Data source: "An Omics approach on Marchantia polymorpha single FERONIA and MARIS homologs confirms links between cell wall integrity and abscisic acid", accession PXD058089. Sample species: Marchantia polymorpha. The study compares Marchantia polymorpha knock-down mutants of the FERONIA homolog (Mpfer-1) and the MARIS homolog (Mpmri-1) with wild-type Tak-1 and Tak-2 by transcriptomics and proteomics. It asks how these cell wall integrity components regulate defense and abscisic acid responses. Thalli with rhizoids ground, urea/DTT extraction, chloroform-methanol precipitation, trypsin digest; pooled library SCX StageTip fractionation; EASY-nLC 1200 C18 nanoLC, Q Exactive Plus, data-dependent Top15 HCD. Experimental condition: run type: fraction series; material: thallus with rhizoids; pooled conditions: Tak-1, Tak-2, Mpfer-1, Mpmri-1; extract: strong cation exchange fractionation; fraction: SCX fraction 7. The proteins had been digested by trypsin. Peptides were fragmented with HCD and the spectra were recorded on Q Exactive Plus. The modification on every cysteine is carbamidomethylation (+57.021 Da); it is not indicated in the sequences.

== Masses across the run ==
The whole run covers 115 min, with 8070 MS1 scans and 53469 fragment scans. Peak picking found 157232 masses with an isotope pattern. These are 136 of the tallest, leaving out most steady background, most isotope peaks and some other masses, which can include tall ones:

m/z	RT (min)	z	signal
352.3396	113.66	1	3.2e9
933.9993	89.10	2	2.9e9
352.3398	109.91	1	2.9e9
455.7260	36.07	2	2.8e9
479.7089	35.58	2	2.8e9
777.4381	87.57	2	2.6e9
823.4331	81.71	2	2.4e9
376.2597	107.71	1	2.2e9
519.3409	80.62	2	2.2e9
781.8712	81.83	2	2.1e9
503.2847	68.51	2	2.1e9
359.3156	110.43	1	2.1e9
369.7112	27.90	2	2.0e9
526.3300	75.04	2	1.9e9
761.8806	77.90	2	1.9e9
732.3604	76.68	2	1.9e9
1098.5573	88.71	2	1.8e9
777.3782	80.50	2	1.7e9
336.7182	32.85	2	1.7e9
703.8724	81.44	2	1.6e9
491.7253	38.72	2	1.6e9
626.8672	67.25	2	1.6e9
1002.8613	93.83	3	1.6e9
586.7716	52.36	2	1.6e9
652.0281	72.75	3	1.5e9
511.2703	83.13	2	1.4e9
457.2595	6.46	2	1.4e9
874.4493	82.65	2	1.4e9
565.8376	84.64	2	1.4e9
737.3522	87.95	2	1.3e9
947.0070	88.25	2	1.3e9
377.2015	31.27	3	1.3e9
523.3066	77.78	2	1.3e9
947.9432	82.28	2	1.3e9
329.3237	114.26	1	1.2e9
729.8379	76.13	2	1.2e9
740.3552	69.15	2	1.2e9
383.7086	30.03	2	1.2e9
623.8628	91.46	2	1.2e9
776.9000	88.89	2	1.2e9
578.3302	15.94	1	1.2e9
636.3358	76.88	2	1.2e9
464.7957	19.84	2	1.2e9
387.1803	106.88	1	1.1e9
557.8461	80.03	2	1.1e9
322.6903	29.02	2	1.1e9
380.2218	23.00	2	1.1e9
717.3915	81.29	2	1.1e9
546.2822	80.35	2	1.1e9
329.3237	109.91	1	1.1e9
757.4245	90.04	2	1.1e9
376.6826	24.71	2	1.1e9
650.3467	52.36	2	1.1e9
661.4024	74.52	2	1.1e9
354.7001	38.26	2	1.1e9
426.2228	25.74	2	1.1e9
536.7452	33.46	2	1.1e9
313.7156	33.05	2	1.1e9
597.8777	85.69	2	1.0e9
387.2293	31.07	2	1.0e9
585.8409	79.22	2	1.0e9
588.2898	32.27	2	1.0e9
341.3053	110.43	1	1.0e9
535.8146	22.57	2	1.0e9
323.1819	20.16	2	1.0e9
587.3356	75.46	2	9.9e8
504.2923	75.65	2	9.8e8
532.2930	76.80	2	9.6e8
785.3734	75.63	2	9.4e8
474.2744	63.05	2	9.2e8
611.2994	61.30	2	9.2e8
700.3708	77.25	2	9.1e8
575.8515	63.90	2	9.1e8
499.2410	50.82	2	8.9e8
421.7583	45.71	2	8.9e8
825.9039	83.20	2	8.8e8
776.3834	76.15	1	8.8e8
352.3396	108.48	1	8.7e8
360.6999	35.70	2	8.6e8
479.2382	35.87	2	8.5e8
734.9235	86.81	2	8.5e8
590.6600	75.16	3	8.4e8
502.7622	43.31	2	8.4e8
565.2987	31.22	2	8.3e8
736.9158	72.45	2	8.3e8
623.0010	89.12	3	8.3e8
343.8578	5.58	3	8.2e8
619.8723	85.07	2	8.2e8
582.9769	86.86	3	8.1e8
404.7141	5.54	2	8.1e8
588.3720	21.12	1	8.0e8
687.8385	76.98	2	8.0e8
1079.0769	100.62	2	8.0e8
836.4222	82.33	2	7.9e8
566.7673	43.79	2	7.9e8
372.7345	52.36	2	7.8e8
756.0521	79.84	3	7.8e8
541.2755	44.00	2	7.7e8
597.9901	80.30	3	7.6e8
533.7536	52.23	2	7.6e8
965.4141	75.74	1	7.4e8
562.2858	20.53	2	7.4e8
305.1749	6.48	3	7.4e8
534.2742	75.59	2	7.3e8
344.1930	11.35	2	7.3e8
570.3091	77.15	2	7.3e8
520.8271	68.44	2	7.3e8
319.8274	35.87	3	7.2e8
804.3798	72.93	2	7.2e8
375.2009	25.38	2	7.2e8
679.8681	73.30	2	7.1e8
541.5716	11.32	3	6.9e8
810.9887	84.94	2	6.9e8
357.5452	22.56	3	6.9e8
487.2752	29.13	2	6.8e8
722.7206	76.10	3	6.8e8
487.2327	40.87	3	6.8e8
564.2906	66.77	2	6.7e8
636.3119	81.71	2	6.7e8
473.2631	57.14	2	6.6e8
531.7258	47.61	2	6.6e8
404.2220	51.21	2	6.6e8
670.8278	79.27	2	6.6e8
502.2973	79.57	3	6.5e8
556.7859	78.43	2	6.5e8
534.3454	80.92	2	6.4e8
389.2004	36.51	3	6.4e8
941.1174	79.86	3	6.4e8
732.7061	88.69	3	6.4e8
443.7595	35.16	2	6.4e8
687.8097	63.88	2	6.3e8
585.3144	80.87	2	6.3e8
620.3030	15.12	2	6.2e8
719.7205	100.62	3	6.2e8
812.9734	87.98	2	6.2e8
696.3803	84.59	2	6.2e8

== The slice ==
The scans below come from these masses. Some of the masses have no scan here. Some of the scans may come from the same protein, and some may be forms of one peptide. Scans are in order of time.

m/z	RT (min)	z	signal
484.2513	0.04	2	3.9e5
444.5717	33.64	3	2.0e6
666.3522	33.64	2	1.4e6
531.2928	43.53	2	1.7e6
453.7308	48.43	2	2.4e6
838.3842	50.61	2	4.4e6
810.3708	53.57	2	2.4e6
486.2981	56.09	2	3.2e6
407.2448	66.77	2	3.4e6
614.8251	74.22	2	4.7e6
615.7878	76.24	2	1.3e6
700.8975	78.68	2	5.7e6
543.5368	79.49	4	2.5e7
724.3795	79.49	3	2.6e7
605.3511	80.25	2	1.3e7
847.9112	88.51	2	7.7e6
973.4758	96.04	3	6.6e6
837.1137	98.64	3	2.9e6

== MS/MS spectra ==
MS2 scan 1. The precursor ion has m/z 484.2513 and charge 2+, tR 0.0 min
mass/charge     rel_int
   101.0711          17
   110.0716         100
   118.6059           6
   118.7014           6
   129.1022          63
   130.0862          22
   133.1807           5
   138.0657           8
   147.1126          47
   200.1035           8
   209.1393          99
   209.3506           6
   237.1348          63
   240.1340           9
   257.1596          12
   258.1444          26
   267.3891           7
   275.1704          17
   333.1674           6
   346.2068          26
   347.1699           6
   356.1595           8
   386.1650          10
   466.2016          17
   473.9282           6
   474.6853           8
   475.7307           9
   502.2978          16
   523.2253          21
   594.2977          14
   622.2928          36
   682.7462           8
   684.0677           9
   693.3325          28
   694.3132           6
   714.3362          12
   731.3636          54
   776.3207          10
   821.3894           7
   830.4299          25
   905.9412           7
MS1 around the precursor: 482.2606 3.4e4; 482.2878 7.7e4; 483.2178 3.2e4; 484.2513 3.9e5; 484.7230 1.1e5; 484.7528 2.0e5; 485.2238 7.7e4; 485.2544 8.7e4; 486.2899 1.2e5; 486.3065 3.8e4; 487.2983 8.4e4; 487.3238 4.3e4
Sequence: HVNN(deam)GVAQK (prob. 98%)
Peak labels:
- y1, 147.11
- y2, 275.17
- y3, 346.21
- y5, 502.30
- y7, 731.36
- y8, 830.43
- b2, 237.13
- b4, 466.20
- b5, 523.23
- b6, 622.29
- b7, 693.33
- b7(2+), 347.17
- b8, 821.39
- y1-H2O, 129.10
- y1-NH3, 130.09
- y2-H2O, 257.16
- y2-NH3, 258.14
- y7-NH3, 714.34
- b3-H2O, 333.17
- a2, 209.14
- a6, 594.30
- prec-NH3(2+), 475.73
- internal AQ, 200.10
- internal VNN(deam)G, 386.17
- imm Q, 101.07
- imm H, 110.07

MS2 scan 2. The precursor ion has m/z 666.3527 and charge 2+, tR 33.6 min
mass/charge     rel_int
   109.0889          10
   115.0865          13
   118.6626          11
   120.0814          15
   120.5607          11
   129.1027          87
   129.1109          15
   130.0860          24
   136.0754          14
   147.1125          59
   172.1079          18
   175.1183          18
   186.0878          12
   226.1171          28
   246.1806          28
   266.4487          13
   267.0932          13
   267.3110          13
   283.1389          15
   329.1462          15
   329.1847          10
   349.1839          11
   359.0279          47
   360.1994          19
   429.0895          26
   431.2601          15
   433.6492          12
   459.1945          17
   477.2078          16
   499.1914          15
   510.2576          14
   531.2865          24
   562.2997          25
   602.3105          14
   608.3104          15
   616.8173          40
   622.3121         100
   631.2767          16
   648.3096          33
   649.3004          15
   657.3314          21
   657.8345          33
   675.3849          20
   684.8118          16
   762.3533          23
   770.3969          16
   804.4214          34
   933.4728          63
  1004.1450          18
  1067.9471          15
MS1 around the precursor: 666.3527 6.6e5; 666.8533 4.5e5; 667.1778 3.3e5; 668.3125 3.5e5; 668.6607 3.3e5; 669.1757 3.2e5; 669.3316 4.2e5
Sequence: VGNKEEIMGQVK (prob. 99%)
Peak labels:
- y1, 147.11
- y2, 246.18
- y4, 431.26
- y5, 562.30
- y6, 675.38
- y7, 804.42
- y8, 933.47
- y9(2+), 531.29
- y11(2+), 616.82
- b7, 770.40
- y1-NH3, 130.09
- y11-NH3(2+), 608.31
- a2, 129.10
- prec-NH3(2+), 657.83
- internal GQ, 186.09

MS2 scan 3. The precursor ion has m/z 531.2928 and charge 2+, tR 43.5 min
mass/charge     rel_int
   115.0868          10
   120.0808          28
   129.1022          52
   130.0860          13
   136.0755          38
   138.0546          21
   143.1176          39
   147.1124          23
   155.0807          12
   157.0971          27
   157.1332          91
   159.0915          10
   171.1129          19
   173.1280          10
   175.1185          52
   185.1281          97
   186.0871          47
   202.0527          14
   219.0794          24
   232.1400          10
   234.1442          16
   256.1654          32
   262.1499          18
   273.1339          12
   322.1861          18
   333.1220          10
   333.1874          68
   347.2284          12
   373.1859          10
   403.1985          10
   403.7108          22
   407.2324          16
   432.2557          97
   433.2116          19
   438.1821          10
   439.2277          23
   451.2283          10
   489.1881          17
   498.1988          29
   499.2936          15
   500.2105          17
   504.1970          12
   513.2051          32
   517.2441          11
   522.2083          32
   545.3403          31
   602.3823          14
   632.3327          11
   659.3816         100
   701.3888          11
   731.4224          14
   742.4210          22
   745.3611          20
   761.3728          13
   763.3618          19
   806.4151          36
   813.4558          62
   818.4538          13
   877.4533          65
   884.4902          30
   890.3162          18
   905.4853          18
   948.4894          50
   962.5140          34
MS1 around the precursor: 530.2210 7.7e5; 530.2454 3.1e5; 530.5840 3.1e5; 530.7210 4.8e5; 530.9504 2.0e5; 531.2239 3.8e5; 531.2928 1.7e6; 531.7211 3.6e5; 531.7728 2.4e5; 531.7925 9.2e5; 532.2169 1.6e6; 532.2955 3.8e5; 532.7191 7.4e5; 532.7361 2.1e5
Sequence: IAAM(ox)NLVASR (prob. 99%)
Peak labels:
- y1, 175.12
- y2, 262.15
- y3, 333.19
- y4, 432.26
- y5, 545.34
- y6, 659.38
- y7, 806.42
- y7(2+), 403.71
- y8, 877.45
- y8(2+), 439.23
- y9, 948.49
- b2, 185.13
- b3, 256.17
- b4, 403.20
- b5, 517.24
- y7-CH4SO, 742.42
- y8-CH4SO, 813.46
- y8-CH4SO(2+), 407.23
- y9-CH4SO, 884.49
- b5-NH3, 500.21
- a2, 157.13
- prec-CH4SO(2+), 499.29
- internal VA-CO, 143.12
- internal VA, 171.11
- internal AM(ox), 219.08
- internal AM(ox)N, 333.12

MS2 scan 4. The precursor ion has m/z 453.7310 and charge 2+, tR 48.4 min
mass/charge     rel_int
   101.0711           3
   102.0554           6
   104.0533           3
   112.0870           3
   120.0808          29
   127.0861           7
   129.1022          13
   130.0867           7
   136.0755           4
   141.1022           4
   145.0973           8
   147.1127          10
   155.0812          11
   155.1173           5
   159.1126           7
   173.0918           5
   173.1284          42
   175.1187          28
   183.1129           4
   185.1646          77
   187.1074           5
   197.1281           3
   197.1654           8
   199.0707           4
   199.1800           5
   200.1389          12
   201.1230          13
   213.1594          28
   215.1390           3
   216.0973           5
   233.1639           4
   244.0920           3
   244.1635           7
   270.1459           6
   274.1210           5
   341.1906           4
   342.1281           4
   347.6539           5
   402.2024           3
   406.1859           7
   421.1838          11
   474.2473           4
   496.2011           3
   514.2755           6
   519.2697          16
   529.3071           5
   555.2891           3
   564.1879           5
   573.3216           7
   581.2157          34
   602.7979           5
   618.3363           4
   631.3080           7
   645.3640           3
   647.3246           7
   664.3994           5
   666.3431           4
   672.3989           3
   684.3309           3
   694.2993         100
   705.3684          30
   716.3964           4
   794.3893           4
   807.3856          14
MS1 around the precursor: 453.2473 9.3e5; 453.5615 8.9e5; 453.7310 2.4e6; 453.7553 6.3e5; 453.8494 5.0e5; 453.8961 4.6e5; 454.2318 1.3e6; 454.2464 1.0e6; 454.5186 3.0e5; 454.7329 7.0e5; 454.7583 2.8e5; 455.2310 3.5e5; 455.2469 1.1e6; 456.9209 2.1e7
Sequence: VILCMDR (prob. 98%)
Peak labels:
- y1, 175.12
- y3, 421.18
- y4, 581.22
- y5, 694.30
- y5(2+), 347.65
- y6, 807.39
- b2, 213.16
- y4-NH3, 564.19
- a2, 185.16
- internal LC, 274.12
- imm M, 104.05
- imm R-NH3, 112.09

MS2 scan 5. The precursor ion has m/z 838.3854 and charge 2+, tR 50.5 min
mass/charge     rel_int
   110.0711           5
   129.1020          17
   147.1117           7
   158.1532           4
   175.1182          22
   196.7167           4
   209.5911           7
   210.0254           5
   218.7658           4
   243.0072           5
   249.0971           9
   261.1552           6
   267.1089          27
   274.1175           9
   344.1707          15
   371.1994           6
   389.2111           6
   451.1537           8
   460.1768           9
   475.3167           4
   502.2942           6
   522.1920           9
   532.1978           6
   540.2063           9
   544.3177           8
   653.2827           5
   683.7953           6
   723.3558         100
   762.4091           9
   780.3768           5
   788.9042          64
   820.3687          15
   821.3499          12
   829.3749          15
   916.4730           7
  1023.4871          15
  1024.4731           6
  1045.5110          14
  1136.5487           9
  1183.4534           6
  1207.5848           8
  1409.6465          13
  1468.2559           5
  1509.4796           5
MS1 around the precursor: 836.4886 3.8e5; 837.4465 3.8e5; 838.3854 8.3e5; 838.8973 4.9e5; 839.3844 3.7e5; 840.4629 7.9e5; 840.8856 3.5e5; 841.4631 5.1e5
Sequence: EHSDALCTPYLQNK (prob. 90%)
Peak labels:
- y1, 147.11
- y2, 261.16
- y3, 389.21
- y4, 502.29
- y6, 762.41
- y8, 1023.49
- y12, 1409.65
- b2, 267.11
- b5, 540.21
- b6, 653.28
- y1-H2O, 129.10
- y3-H2O, 371.20
- b2-H2O, 249.10
- b4-H2O, 451.15
- b5-H2O, 522.19
- prec-H2O(2+), 829.37
- imm H, 110.07

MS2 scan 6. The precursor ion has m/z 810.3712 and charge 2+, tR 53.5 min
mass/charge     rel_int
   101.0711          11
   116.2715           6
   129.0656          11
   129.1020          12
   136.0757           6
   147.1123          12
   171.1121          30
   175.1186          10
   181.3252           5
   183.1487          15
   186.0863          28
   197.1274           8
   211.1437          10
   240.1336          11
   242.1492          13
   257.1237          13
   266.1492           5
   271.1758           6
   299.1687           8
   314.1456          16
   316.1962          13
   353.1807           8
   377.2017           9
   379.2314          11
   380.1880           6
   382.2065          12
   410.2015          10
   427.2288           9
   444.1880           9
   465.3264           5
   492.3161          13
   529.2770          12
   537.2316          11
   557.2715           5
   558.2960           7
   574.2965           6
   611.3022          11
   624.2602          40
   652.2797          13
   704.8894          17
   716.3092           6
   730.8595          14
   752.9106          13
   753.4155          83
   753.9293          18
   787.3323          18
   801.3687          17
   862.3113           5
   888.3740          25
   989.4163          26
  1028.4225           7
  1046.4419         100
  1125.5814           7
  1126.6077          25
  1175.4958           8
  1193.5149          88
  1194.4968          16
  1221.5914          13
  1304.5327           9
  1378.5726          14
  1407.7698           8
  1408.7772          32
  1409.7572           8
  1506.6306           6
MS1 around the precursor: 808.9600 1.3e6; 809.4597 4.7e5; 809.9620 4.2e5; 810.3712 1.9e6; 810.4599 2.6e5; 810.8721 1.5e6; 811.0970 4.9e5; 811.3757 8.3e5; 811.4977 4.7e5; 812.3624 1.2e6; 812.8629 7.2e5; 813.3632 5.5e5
Sequence: LGAGQFGTTYSCTEK (prob. 99%)
Peak labels:
- y1, 147.11
- y3, 377.20
- y4, 537.23
- y5, 624.26
- y6, 787.33
- y7, 888.37
- y8, 989.42
- y9, 1046.44
- y10, 1193.51
- b2, 171.11
- b3, 242.15
- b4, 299.17
- b5, 427.23
- b6, 574.30
- y1-H2O, 129.10
- y9-H2O, 1028.42
- y10-H2O, 1175.50
- y11-NH3, 1304.53
- y11-H2O(2+), 652.28
- y13-H2O(2+), 716.31
- b5-NH3, 410.20
- b6-NH3, 557.27
- a4, 271.18
- prec-H2O(2+), 801.37
- internal GA, 129.07
- internal GQ, 186.09
- internal AGQ, 257.12
- internal GAGQ, 314.15
- imm Q, 101.07
- imm Y, 136.08

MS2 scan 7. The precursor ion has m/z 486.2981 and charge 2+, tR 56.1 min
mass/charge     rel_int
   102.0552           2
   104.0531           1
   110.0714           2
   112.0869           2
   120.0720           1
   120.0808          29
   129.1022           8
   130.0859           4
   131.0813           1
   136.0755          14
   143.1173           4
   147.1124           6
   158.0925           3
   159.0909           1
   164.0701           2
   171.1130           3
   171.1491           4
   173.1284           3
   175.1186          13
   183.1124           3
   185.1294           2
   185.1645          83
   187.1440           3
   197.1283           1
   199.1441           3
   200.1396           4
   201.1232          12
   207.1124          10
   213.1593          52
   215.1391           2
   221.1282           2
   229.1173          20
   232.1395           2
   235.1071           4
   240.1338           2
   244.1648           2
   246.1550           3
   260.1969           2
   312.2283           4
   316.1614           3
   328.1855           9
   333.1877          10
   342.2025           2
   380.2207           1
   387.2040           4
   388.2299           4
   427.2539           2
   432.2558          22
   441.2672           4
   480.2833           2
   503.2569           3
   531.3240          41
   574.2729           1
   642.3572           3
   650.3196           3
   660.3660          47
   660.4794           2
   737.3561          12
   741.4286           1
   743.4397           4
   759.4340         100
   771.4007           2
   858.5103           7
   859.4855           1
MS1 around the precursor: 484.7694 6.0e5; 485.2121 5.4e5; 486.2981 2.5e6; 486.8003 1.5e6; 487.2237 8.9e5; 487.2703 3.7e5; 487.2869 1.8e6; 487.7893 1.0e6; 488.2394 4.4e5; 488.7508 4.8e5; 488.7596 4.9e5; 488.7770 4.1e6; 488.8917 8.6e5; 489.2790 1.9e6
Sequence: LVVEVVSAR (prob. 99%)
Peak labels:
- y1, 175.12
- y2, 246.16
- y3, 333.19
- y4, 432.26
- y5, 531.32
- y6, 660.37
- y7, 759.43
- y7(2+), 380.22
- y8, 858.51
- b2, 213.16
- b3, 312.23
- b4, 441.27
- y1-NH3, 158.09
- y3-NH3, 316.16
- y6-H2O, 642.36
- y7-H2O, 741.43
- a2, 185.16
- internal VV-CO, 171.15
- internal VV, 199.14
- internal VE-CO, 201.12
- internal VE, 229.12
- internal VVE, 328.19
- internal VVEV, 427.25
- imm E, 102.06
- imm R-NH3, 112.09

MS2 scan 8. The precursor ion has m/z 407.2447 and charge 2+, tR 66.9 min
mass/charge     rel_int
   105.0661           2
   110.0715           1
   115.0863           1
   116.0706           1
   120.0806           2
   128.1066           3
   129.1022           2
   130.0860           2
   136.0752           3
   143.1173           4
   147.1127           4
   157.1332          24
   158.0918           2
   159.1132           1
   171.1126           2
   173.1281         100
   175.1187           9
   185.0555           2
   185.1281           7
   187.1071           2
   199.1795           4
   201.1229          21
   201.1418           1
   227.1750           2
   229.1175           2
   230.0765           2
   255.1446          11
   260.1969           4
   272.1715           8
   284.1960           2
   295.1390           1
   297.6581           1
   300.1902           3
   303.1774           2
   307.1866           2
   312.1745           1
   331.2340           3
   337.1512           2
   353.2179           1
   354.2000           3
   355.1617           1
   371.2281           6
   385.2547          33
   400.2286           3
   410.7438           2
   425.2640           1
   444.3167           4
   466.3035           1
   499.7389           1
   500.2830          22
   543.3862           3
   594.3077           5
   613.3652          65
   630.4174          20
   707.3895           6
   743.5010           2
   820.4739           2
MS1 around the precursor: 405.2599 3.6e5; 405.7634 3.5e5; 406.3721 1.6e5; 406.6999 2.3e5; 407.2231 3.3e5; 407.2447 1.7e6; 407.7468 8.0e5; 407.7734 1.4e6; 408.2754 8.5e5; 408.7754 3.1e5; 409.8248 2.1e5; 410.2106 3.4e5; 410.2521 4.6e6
Sequence: SILDIPR (prob. 99%)
Peak labels:
- y1, 175.12
- y2, 272.17
- y3, 385.25
- y4, 500.28
- y5, 613.37
- y5(2+), 307.19
- b2, 201.12
- y1-NH3, 158.09
- y2-NH3, 255.14
- a2, 173.13
- internal IL-CO, 199.18
- internal IL, 227.18
- internal LD, 229.12
Probable co-eluting peptide: ALSVLAIK [z=2] - y1 147.11, b2 185.13, y2 260.20, y3 331.23, b4 371.23, y4 444.32, y5 543.39, y6 630.42, y7 743.50

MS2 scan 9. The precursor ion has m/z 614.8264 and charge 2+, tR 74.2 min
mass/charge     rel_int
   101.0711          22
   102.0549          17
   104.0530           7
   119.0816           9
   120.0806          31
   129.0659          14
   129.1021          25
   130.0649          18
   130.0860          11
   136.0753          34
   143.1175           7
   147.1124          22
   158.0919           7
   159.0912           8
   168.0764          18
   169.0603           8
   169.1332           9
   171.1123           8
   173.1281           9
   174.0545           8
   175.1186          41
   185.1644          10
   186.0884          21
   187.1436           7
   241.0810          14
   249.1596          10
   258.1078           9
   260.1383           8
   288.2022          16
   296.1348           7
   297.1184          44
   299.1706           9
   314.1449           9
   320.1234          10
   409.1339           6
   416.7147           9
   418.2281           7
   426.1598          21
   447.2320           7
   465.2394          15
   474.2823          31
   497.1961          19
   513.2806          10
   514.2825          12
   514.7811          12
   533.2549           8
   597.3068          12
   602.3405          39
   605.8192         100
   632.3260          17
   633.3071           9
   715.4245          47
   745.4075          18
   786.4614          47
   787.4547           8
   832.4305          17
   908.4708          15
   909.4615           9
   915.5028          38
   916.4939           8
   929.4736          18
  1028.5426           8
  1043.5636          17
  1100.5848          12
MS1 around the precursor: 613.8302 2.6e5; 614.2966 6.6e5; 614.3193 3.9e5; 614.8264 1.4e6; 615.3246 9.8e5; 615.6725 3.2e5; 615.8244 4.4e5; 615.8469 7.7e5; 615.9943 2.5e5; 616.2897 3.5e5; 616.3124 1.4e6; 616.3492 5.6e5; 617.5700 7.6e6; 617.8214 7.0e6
Sequence: QGQEALQWLR (prob. 99%)
Peak labels:
- y1, 175.12
- y2, 288.20
- y3, 474.28
- y4, 602.34
- y5, 715.42
- y6, 786.46
- y7, 915.50
- y8, 1043.56
- y9, 1100.58
- b2, 186.09
- b3, 314.14
- y8-H2O(2+), 513.28
- b2-H2O, 168.08
- b2-NH3, 169.06
- b3-H2O, 296.13
- b3-NH3, 297.12
- b4-NH3, 426.16
- b5-NH3, 497.20
- a1, 101.07
- a2, 158.09
- prec-H2O(2+), 605.82
- internal QE, 258.11
- imm E, 102.05
- imm W, 159.09

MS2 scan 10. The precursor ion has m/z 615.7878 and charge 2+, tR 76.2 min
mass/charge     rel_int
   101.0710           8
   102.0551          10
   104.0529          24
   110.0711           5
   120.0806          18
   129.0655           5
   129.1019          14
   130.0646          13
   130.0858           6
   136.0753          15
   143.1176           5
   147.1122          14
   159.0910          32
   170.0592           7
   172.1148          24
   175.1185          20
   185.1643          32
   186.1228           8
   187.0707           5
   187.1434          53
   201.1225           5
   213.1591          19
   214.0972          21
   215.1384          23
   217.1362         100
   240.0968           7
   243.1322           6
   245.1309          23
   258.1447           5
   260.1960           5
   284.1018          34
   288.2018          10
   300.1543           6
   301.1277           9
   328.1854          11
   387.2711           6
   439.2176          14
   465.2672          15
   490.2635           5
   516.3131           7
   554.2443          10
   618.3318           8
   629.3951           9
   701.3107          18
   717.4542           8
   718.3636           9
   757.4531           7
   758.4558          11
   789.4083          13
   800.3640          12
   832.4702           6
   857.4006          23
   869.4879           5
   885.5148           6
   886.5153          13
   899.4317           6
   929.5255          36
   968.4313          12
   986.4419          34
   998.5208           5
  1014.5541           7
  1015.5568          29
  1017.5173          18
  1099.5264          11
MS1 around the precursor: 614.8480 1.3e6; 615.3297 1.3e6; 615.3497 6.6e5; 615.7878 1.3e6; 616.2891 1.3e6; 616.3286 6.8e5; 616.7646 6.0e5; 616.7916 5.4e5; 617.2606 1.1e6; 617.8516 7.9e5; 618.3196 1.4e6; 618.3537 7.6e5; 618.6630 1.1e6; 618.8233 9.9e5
Sequence: MLEGVFDYEK (prob. 99%)
Peak labels:
- y1, 147.11
- y3, 439.22
- y4, 554.24
- y5, 701.31
- y7, 857.40
- y8, 986.44
- y9, 1099.53
- b2, 245.13
- y1-H2O, 129.10
- y1-NH3, 130.09
- y2-H2O, 258.14
- y8-H2O, 968.43
- a2, 217.14
- internal LEG, 300.15
- imm E, 102.06
- imm M, 104.05
- imm F, 120.08
- imm Y, 136.08
Probable co-eluting peptide: TLEQQLEVLR [z=2] - y1 175.12, b2 215.14, y2 288.20, y3 387.27, y4 516.31, y5 629.40, y6 757.45, y7 885.51, y8 1014.55

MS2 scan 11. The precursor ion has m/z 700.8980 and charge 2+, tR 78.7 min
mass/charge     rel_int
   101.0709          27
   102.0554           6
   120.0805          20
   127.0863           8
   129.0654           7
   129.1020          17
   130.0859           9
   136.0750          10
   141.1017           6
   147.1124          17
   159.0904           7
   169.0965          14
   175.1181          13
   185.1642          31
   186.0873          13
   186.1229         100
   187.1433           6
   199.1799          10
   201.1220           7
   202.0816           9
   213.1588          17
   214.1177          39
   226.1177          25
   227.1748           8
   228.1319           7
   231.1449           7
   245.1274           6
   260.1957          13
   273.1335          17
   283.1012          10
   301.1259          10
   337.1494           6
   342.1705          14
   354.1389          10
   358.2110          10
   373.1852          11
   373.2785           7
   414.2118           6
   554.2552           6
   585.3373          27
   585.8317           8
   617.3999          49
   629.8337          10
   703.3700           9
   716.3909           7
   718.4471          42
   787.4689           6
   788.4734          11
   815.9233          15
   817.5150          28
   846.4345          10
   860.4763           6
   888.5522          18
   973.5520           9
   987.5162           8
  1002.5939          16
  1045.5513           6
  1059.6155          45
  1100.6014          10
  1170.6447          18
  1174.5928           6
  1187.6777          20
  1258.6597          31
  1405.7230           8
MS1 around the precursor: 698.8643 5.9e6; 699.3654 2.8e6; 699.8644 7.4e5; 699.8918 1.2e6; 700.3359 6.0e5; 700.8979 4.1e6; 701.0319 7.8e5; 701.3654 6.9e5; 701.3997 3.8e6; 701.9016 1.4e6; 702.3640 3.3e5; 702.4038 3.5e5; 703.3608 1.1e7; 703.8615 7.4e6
Sequence: NVQGNAVTPFLLK (prob. 99%)
Peak labels:
- y1, 147.11
- y2, 260.20
- y3, 373.28
- y5, 617.40
- y6, 718.45
- y7, 817.52
- y8, 888.55
- y9, 1002.59
- y10, 1059.62
- y11, 1187.68
- b2, 214.12
- y1-H2O, 129.10
- y1-NH3, 130.09
- y11-NH3, 1170.64
- y11-H2O(2+), 585.34
- y11-NH3(2+), 585.83
- a2, 186.12
- internal QG, 186.09
- internal LL-CO, 199.18
- internal VT, 201.12
- internal LL, 227.17
- internal VQ, 228.13
- internal PF, 245.13
- internal PFL, 358.21
- imm Q, 101.07
- imm F, 120.08

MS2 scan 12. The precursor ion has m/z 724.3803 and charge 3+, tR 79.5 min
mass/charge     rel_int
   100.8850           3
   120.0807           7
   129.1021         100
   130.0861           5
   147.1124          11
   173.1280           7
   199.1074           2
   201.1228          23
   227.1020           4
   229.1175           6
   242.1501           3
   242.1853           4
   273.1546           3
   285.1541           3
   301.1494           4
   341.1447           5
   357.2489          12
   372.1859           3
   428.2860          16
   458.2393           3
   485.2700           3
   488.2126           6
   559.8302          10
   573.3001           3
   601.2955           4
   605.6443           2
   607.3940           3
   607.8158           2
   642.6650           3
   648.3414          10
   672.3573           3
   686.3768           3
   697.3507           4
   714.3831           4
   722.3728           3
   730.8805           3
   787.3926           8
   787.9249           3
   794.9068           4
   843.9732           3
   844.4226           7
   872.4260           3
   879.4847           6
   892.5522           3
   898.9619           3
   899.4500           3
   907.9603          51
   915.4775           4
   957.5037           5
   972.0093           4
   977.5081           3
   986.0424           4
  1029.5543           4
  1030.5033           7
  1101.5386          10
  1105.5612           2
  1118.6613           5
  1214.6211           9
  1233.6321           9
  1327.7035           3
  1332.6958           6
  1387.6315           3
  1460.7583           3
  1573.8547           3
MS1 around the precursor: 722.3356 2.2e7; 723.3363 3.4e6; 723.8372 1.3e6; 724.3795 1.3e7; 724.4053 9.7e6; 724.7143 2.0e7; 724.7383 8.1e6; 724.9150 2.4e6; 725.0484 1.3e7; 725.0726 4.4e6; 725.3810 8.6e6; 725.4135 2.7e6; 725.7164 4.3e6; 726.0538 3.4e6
Sequence: DLKPENFLLADKDEDAPLK (prob. 99%)
Peak labels:
- y1, 147.11
- y3, 357.25
- y4, 428.29
- y6, 672.36
- y8, 915.48
- y8(2+), 458.24
- y9, 1030.50
- y10, 1101.54
- y11, 1214.62
- y11(2+), 607.82
- y12, 1327.70
- y14(2+), 794.91
- y16(3+), 605.64
- y17(2+), 972.01
- y17(3+), 648.34
- b2, 229.12
- b6, 697.35
- b7, 844.42
- b8, 957.50
- b15(2+), 872.43
- y1-H2O, 129.10
- y1-NH3, 130.09
- y2-H2O, 242.19
- y16-H2O(2+), 898.96
- y16-NH3(2+), 899.45
- a2, 201.12
- internal PE-CO, 199.11
- internal PE, 227.10
- internal PEN, 341.14
- internal PENF, 488.21
- internal PENFL, 601.30
- internal PENFLL, 714.38
- imm F, 120.08
Probable co-eluting peptide: LSGGVAIIQVGAQTETELKEK [z=3] - b6 485.27, y8 977.51, y11 1233.63, y12 1332.70, y13 1460.76

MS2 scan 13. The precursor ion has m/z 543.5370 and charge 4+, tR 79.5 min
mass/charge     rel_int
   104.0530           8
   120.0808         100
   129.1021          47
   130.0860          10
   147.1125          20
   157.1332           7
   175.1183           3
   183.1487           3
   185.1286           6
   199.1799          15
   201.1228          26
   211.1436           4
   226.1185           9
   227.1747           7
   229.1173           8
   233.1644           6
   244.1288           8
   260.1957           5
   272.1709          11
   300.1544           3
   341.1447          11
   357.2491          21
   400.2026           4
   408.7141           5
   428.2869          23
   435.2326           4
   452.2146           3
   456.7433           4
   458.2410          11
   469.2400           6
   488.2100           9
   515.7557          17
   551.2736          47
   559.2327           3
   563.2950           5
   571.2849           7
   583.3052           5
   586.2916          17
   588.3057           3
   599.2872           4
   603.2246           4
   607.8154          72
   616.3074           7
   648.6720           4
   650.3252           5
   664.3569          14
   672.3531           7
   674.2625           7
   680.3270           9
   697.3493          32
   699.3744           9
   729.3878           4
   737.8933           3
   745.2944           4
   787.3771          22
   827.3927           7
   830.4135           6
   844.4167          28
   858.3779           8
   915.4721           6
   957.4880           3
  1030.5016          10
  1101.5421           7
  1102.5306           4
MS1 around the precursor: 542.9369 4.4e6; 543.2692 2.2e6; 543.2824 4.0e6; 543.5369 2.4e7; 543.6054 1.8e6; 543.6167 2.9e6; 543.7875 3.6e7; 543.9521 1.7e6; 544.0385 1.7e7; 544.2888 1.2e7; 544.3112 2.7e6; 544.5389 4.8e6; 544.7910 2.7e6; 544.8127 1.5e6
Same neutral mass as scan 12, in a different charge state and at about the same time. Recurring here: scan 12's y3, y4, y6, y8, y8(2+), y9, y10 and y11(2+).
Sequence: DLKPENFLLADKDEDAPLK (prob. 99%)
Peak labels:
- y1, 147.11
- y2, 260.20
- y3, 357.25
- y4, 428.29
- y6, 672.35
- y7, 787.38
- y8, 915.47
- y8(2+), 458.24
- y9, 1030.50
- y9(2+), 515.76
- y10, 1101.54
- y10(2+), 551.27
- y11(2+), 607.82
- y12(2+), 664.36
- y13(2+), 737.89
- b2, 229.12
- b5, 583.31
- b6, 697.35
- b7, 844.42
- y1-H2O, 129.10
- y1-NH3, 130.09
- b6-NH3, 680.33
- b7-NH3, 827.39
- a2, 201.12
- internal LA-CO, 157.13
- internal PL-CO, 183.15
- internal LA, 185.13
- internal LL-CO, 199.18
- internal PL, 211.14
- internal LL, 227.17
- internal DK, 244.13
- internal LAD, 300.15
- internal PEN, 341.14
- internal KPEN, 469.24
- internal PENF, 488.21
- imm F, 120.08

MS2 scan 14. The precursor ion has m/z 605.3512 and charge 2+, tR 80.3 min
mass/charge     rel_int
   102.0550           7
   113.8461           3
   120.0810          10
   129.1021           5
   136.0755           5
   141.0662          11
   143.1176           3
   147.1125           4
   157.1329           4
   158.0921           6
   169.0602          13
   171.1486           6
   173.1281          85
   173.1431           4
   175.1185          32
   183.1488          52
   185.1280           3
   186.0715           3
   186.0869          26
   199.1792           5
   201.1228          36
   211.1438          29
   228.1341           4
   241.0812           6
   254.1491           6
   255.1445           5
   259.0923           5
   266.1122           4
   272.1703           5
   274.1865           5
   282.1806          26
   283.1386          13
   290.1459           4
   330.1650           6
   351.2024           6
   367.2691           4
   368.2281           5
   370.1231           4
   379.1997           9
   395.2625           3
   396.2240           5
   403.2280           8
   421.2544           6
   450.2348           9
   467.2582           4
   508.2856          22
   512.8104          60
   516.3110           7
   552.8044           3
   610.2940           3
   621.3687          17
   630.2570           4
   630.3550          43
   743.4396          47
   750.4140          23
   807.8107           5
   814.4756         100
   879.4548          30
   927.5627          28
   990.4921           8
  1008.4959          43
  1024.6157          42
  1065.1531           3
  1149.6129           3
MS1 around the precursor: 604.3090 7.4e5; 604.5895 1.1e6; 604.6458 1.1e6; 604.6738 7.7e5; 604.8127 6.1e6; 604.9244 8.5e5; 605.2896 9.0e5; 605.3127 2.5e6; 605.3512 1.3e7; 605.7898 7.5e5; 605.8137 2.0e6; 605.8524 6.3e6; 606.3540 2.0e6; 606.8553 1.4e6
Sequence: ANPLAINLIDR (prob. 99%)
Peak labels:
- y1, 175.12
- y2, 290.15
- y3, 403.23
- y4, 516.31
- y5, 630.36
- y6, 743.44
- y7, 814.48
- y8, 927.56
- y9, 1024.62
- y9(2+), 512.81
- b2, 186.09
- b3, 283.14
- b4, 396.22
- b5, 467.26
- b2-NH3, 169.06
- b3-NH3, 266.11
- b4-NH3, 379.20
- b5-NH3, 450.23
- a2, 158.09
- a3, 255.14
- a4, 368.23
- internal LA-CO, 157.13
- internal PL-CO, 183.15
- internal LA, 185.13
- internal PL, 211.14
- internal IN, 228.13
- internal PLA, 282.18
- internal PLAI, 395.26

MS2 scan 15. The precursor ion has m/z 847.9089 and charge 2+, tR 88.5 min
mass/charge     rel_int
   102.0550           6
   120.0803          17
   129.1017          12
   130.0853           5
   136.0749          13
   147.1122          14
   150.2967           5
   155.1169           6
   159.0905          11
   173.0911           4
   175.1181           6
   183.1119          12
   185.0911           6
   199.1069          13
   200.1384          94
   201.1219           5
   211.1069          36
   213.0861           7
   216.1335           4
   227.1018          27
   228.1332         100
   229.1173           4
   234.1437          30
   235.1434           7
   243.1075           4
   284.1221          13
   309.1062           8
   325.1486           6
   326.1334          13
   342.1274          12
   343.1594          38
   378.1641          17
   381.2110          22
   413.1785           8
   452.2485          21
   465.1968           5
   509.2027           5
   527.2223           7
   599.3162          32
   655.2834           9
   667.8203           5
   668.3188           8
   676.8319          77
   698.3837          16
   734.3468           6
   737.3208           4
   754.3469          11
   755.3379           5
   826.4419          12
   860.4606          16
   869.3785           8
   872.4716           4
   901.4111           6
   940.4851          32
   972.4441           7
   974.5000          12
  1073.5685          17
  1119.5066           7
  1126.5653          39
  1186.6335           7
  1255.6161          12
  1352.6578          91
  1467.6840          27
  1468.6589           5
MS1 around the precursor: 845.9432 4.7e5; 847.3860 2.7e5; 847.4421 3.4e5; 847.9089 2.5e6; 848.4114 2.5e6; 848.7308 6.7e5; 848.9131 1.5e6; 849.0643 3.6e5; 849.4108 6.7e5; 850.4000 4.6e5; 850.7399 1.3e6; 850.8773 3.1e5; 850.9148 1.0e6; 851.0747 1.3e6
Sequence: NLDPEWNQVFAFSK (prob. 99%)
Peak labels:
- y1, 147.11
- y2, 234.14
- y3, 381.21
- y4, 452.25
- y5, 599.32
- y6, 698.38
- y7, 826.44
- y8, 940.49
- y9, 1126.57
- y10, 1255.62
- y11, 1352.66
- y11(2+), 676.83
- y12, 1467.68
- y12(2+), 734.35
- b2, 228.13
- b3, 343.16
- b6, 755.34
- b7, 869.38
- y1-H2O, 129.10
- y1-NH3, 130.09
- y2-H2O, 216.13
- y11-NH3(2+), 668.32
- b2-NH3, 211.11
- b3-H2O, 325.15
- b3-NH3, 326.13
- b6-H2O, 737.32
- a2, 200.14
- internal DP-CO, 185.09
- internal PE-CO, 199.11
- internal LD-CO, 201.12
- internal DP, 213.09
- internal PE, 227.10
- internal LD, 229.12
- internal NQ, 243.11
- internal DPE, 342.13
- internal PEW, 413.18
- internal PEWN, 527.22
- internal PEWNQ, 655.28
- internal PEWNQV, 754.35
- imm E, 102.06
- imm F, 120.08
- imm W, 159.09

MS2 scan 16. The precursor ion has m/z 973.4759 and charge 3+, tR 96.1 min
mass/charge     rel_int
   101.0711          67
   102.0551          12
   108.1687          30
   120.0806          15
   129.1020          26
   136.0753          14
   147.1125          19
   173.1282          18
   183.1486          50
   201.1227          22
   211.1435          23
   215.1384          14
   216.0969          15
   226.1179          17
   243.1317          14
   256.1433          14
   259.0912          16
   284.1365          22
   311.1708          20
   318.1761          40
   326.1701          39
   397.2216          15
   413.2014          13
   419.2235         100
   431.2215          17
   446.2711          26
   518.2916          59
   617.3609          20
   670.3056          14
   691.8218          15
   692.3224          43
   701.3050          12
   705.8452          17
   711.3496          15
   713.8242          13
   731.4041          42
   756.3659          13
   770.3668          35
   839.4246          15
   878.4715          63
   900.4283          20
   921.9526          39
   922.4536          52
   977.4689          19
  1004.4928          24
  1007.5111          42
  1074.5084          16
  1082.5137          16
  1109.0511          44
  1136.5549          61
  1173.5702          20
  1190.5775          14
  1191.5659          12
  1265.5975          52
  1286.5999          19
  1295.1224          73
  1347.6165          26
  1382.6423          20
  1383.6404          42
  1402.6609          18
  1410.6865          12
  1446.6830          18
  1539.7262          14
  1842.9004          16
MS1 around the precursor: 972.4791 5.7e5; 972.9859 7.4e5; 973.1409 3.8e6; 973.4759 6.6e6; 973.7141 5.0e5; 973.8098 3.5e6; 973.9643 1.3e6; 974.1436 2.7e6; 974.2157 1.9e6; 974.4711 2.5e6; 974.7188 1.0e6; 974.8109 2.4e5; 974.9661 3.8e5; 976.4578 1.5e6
Sequence: LSQGGEEPIRDLDELEEEFNVVTGNK at M+1 (prob. 99%)
Peak labels:
- y1, 147.11
- y3, 318.18
- y4, 419.22
- y5, 518.29
- y6, 617.36
- y7, 731.40
- y8, 878.47
- y9, 1007.51
- y10, 1136.55
- y11, 1265.60
- y19(2+), 1109.05
- y20(2+), 1173.57
- y23(2+), 1295.12
- y25(2+), 1402.66
- b2, 201.12
- b7, 701.31
- b13, 1410.69
- b13(2+), 705.85
- b14, 1539.73
- b14(2+), 770.37
- y1-H2O, 129.10
- y8-NH3(2+), 431.22
- y23-NH3(2+), 1286.60
- b3-H2O, 311.17
- b21-H2O(2+), 1191.57
- a2, 173.13
- internal PI-CO, 183.15
- internal PI, 211.14
- internal EL-CO, 215.14
- internal SQ, 216.10
- internal EL, 243.13
- internal EE, 259.09
- imm Q, 101.07
- imm E, 102.06
- imm F, 120.08

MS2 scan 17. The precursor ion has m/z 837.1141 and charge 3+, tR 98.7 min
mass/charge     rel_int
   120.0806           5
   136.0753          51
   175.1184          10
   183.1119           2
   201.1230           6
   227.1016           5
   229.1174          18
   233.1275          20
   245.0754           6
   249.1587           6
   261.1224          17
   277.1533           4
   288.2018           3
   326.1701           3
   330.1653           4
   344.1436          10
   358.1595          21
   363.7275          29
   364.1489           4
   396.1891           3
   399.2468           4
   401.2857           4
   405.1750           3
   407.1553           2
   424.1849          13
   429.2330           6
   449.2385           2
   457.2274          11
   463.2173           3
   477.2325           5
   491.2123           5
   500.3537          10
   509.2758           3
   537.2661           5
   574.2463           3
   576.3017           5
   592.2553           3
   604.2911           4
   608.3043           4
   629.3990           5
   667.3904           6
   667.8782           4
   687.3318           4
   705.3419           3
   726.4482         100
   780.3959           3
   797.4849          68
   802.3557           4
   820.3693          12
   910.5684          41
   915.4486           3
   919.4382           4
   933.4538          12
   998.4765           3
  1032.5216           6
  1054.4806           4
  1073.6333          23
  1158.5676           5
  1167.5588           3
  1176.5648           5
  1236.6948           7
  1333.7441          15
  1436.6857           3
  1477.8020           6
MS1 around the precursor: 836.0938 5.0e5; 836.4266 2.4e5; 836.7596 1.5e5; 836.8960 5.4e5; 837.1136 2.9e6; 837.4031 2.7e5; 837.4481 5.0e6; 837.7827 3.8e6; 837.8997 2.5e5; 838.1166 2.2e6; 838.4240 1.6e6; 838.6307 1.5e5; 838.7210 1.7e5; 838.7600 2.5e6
Sequence: IDEVFTDIVGSPYYIAPEVLLR (prob. 99%)
Peak labels:
- y1, 175.12
- y2, 288.20
- y3, 401.29
- y4, 500.35
- y5, 629.40
- y6, 726.45
- y6(2+), 363.73
- y7, 797.48
- y7(2+), 399.25
- y8, 910.57
- y9, 1073.63
- y10, 1236.69
- y11, 1333.74
- y13, 1477.80
- b2, 229.12
- b3, 358.16
- b4, 457.23
- b5, 604.29
- b6, 705.34
- b7, 820.37
- b8, 933.45
- b9, 1032.52
- b11, 1176.56
- b13, 1436.69
- b6-H2O, 687.33
- b7-H2O, 802.36
- b8-H2O, 915.45
- b11-H2O, 1158.57
- a2, 201.12
- a3, 330.17
- a4, 429.23
- a5, 576.30
- internal PE, 227.10
- internal PY-CO, 233.13
- internal DE, 245.08
- internal YI-CO, 249.16
- internal PY, 261.12
- internal YI, 277.15
- internal PEV, 326.17
- internal DEV, 344.14
- internal FTD, 364.15
- internal GSPY, 405.18
- internal PYY, 424.18
- internal VFTD, 463.22
- internal EVFT, 477.23
- internal DEVF, 491.21
- internal PYYI, 537.27
- internal PYYIA, 608.30
- imm F, 120.08
- imm Y, 136.08

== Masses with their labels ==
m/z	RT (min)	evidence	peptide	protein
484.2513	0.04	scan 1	HVNN(deam)GVAQK	C2 domain-containing protein (A0A176WCK5)
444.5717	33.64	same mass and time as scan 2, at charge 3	VGNKEEIMGQVK	C2 domain-containing protein (A0A176WCK5)
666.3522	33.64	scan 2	VGNKEEIMGQVK	C2 domain-containing protein (A0A176WCK5)
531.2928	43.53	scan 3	IAAM(ox)NLVASR	C2 domain-containing protein (A0A176WCK5)
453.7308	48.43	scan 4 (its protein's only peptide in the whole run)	VILCMDR	Bifunctional lysine-specific demethylase and histidyl-hydroxylase (A0A176VMV2) (rests on one peptide)
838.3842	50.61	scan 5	EHSDALCTPYLQNK	COMM domain-containing protein (A0A176WD38)
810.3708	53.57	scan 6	LGAGQFGTTYSCTEK	non-specific serine/threonine protein kinase (A0A176VNU7)
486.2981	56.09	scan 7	LVVEVVSAR	C2 domain-containing protein (A0A176WCK5)
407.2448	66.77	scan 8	SILDIPR	Pseudouridine-5'-phosphate glycosidase (A0AAF6BGW0)
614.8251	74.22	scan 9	QGQEALQWLR	C2 domain-containing protein (A0A176WCK5)
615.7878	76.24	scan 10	MLEGVFDYEK	COMM domain-containing protein (A0A176WD38)
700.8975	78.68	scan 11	NVQGNAVTPFLLK	Pseudouridine-5'-phosphate glycosidase (A0AAF6BGW0)
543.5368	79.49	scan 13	DLKPENFLLADKDEDAPLK	non-specific serine/threonine protein kinase (A0A176VNU7)
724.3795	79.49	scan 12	DLKPENFLLADKDEDAPLK	non-specific serine/threonine protein kinase (A0A176VNU7)
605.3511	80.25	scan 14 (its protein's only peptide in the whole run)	ANPLAINLIDR	Mitogen-activated protein kinase (A0A176WA90) (rests on one peptide)
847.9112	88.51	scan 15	NLDPEWNQVFAFSK	C2 domain-containing protein (A0A176WCK5)
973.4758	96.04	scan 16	LSQGGEEPIRDLDELEEEFNVVTGNK at M+1	C2 domain-containing protein (A0A176WCK5)
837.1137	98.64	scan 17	IDEVFTDIVGSPYYIAPEVLLR	non-specific serine/threonine protein kinase (A0A176VNU7)

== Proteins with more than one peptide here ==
- Scans 1, 2, 3, 7, 9, 15 and 16: 7 peptides of C2 domain-containing protein (AXG93_1112s1290, A0A176WCK5). These scans cover residues 8-16, 101-110, 249-262, 438-449, 596-604, 691-700 and 809-834 of its 1123 residues.
- Scans 5 and 10: 2 peptides of COMM domain-containing protein (AXG93_2018s1460, A0A176WD38). These scans cover residues 41-50 and 101-114 of its 242 residues.
- Scans 6, 12, 13 and 17: 3 peptides of non-specific serine/threonine protein kinase (AXG93_4382s1030, A0A176VNU7). These scans cover residues 52-66, 170-188 and 200-221 of its 517 residues.
- Scans 8 and 11: 2 peptides of Pseudouridine-5'-phosphate glycosidase (Mp_5g10270, A0AAF6BGW0). These scans cover residues 237-243 and 333-345 of its 382 residues.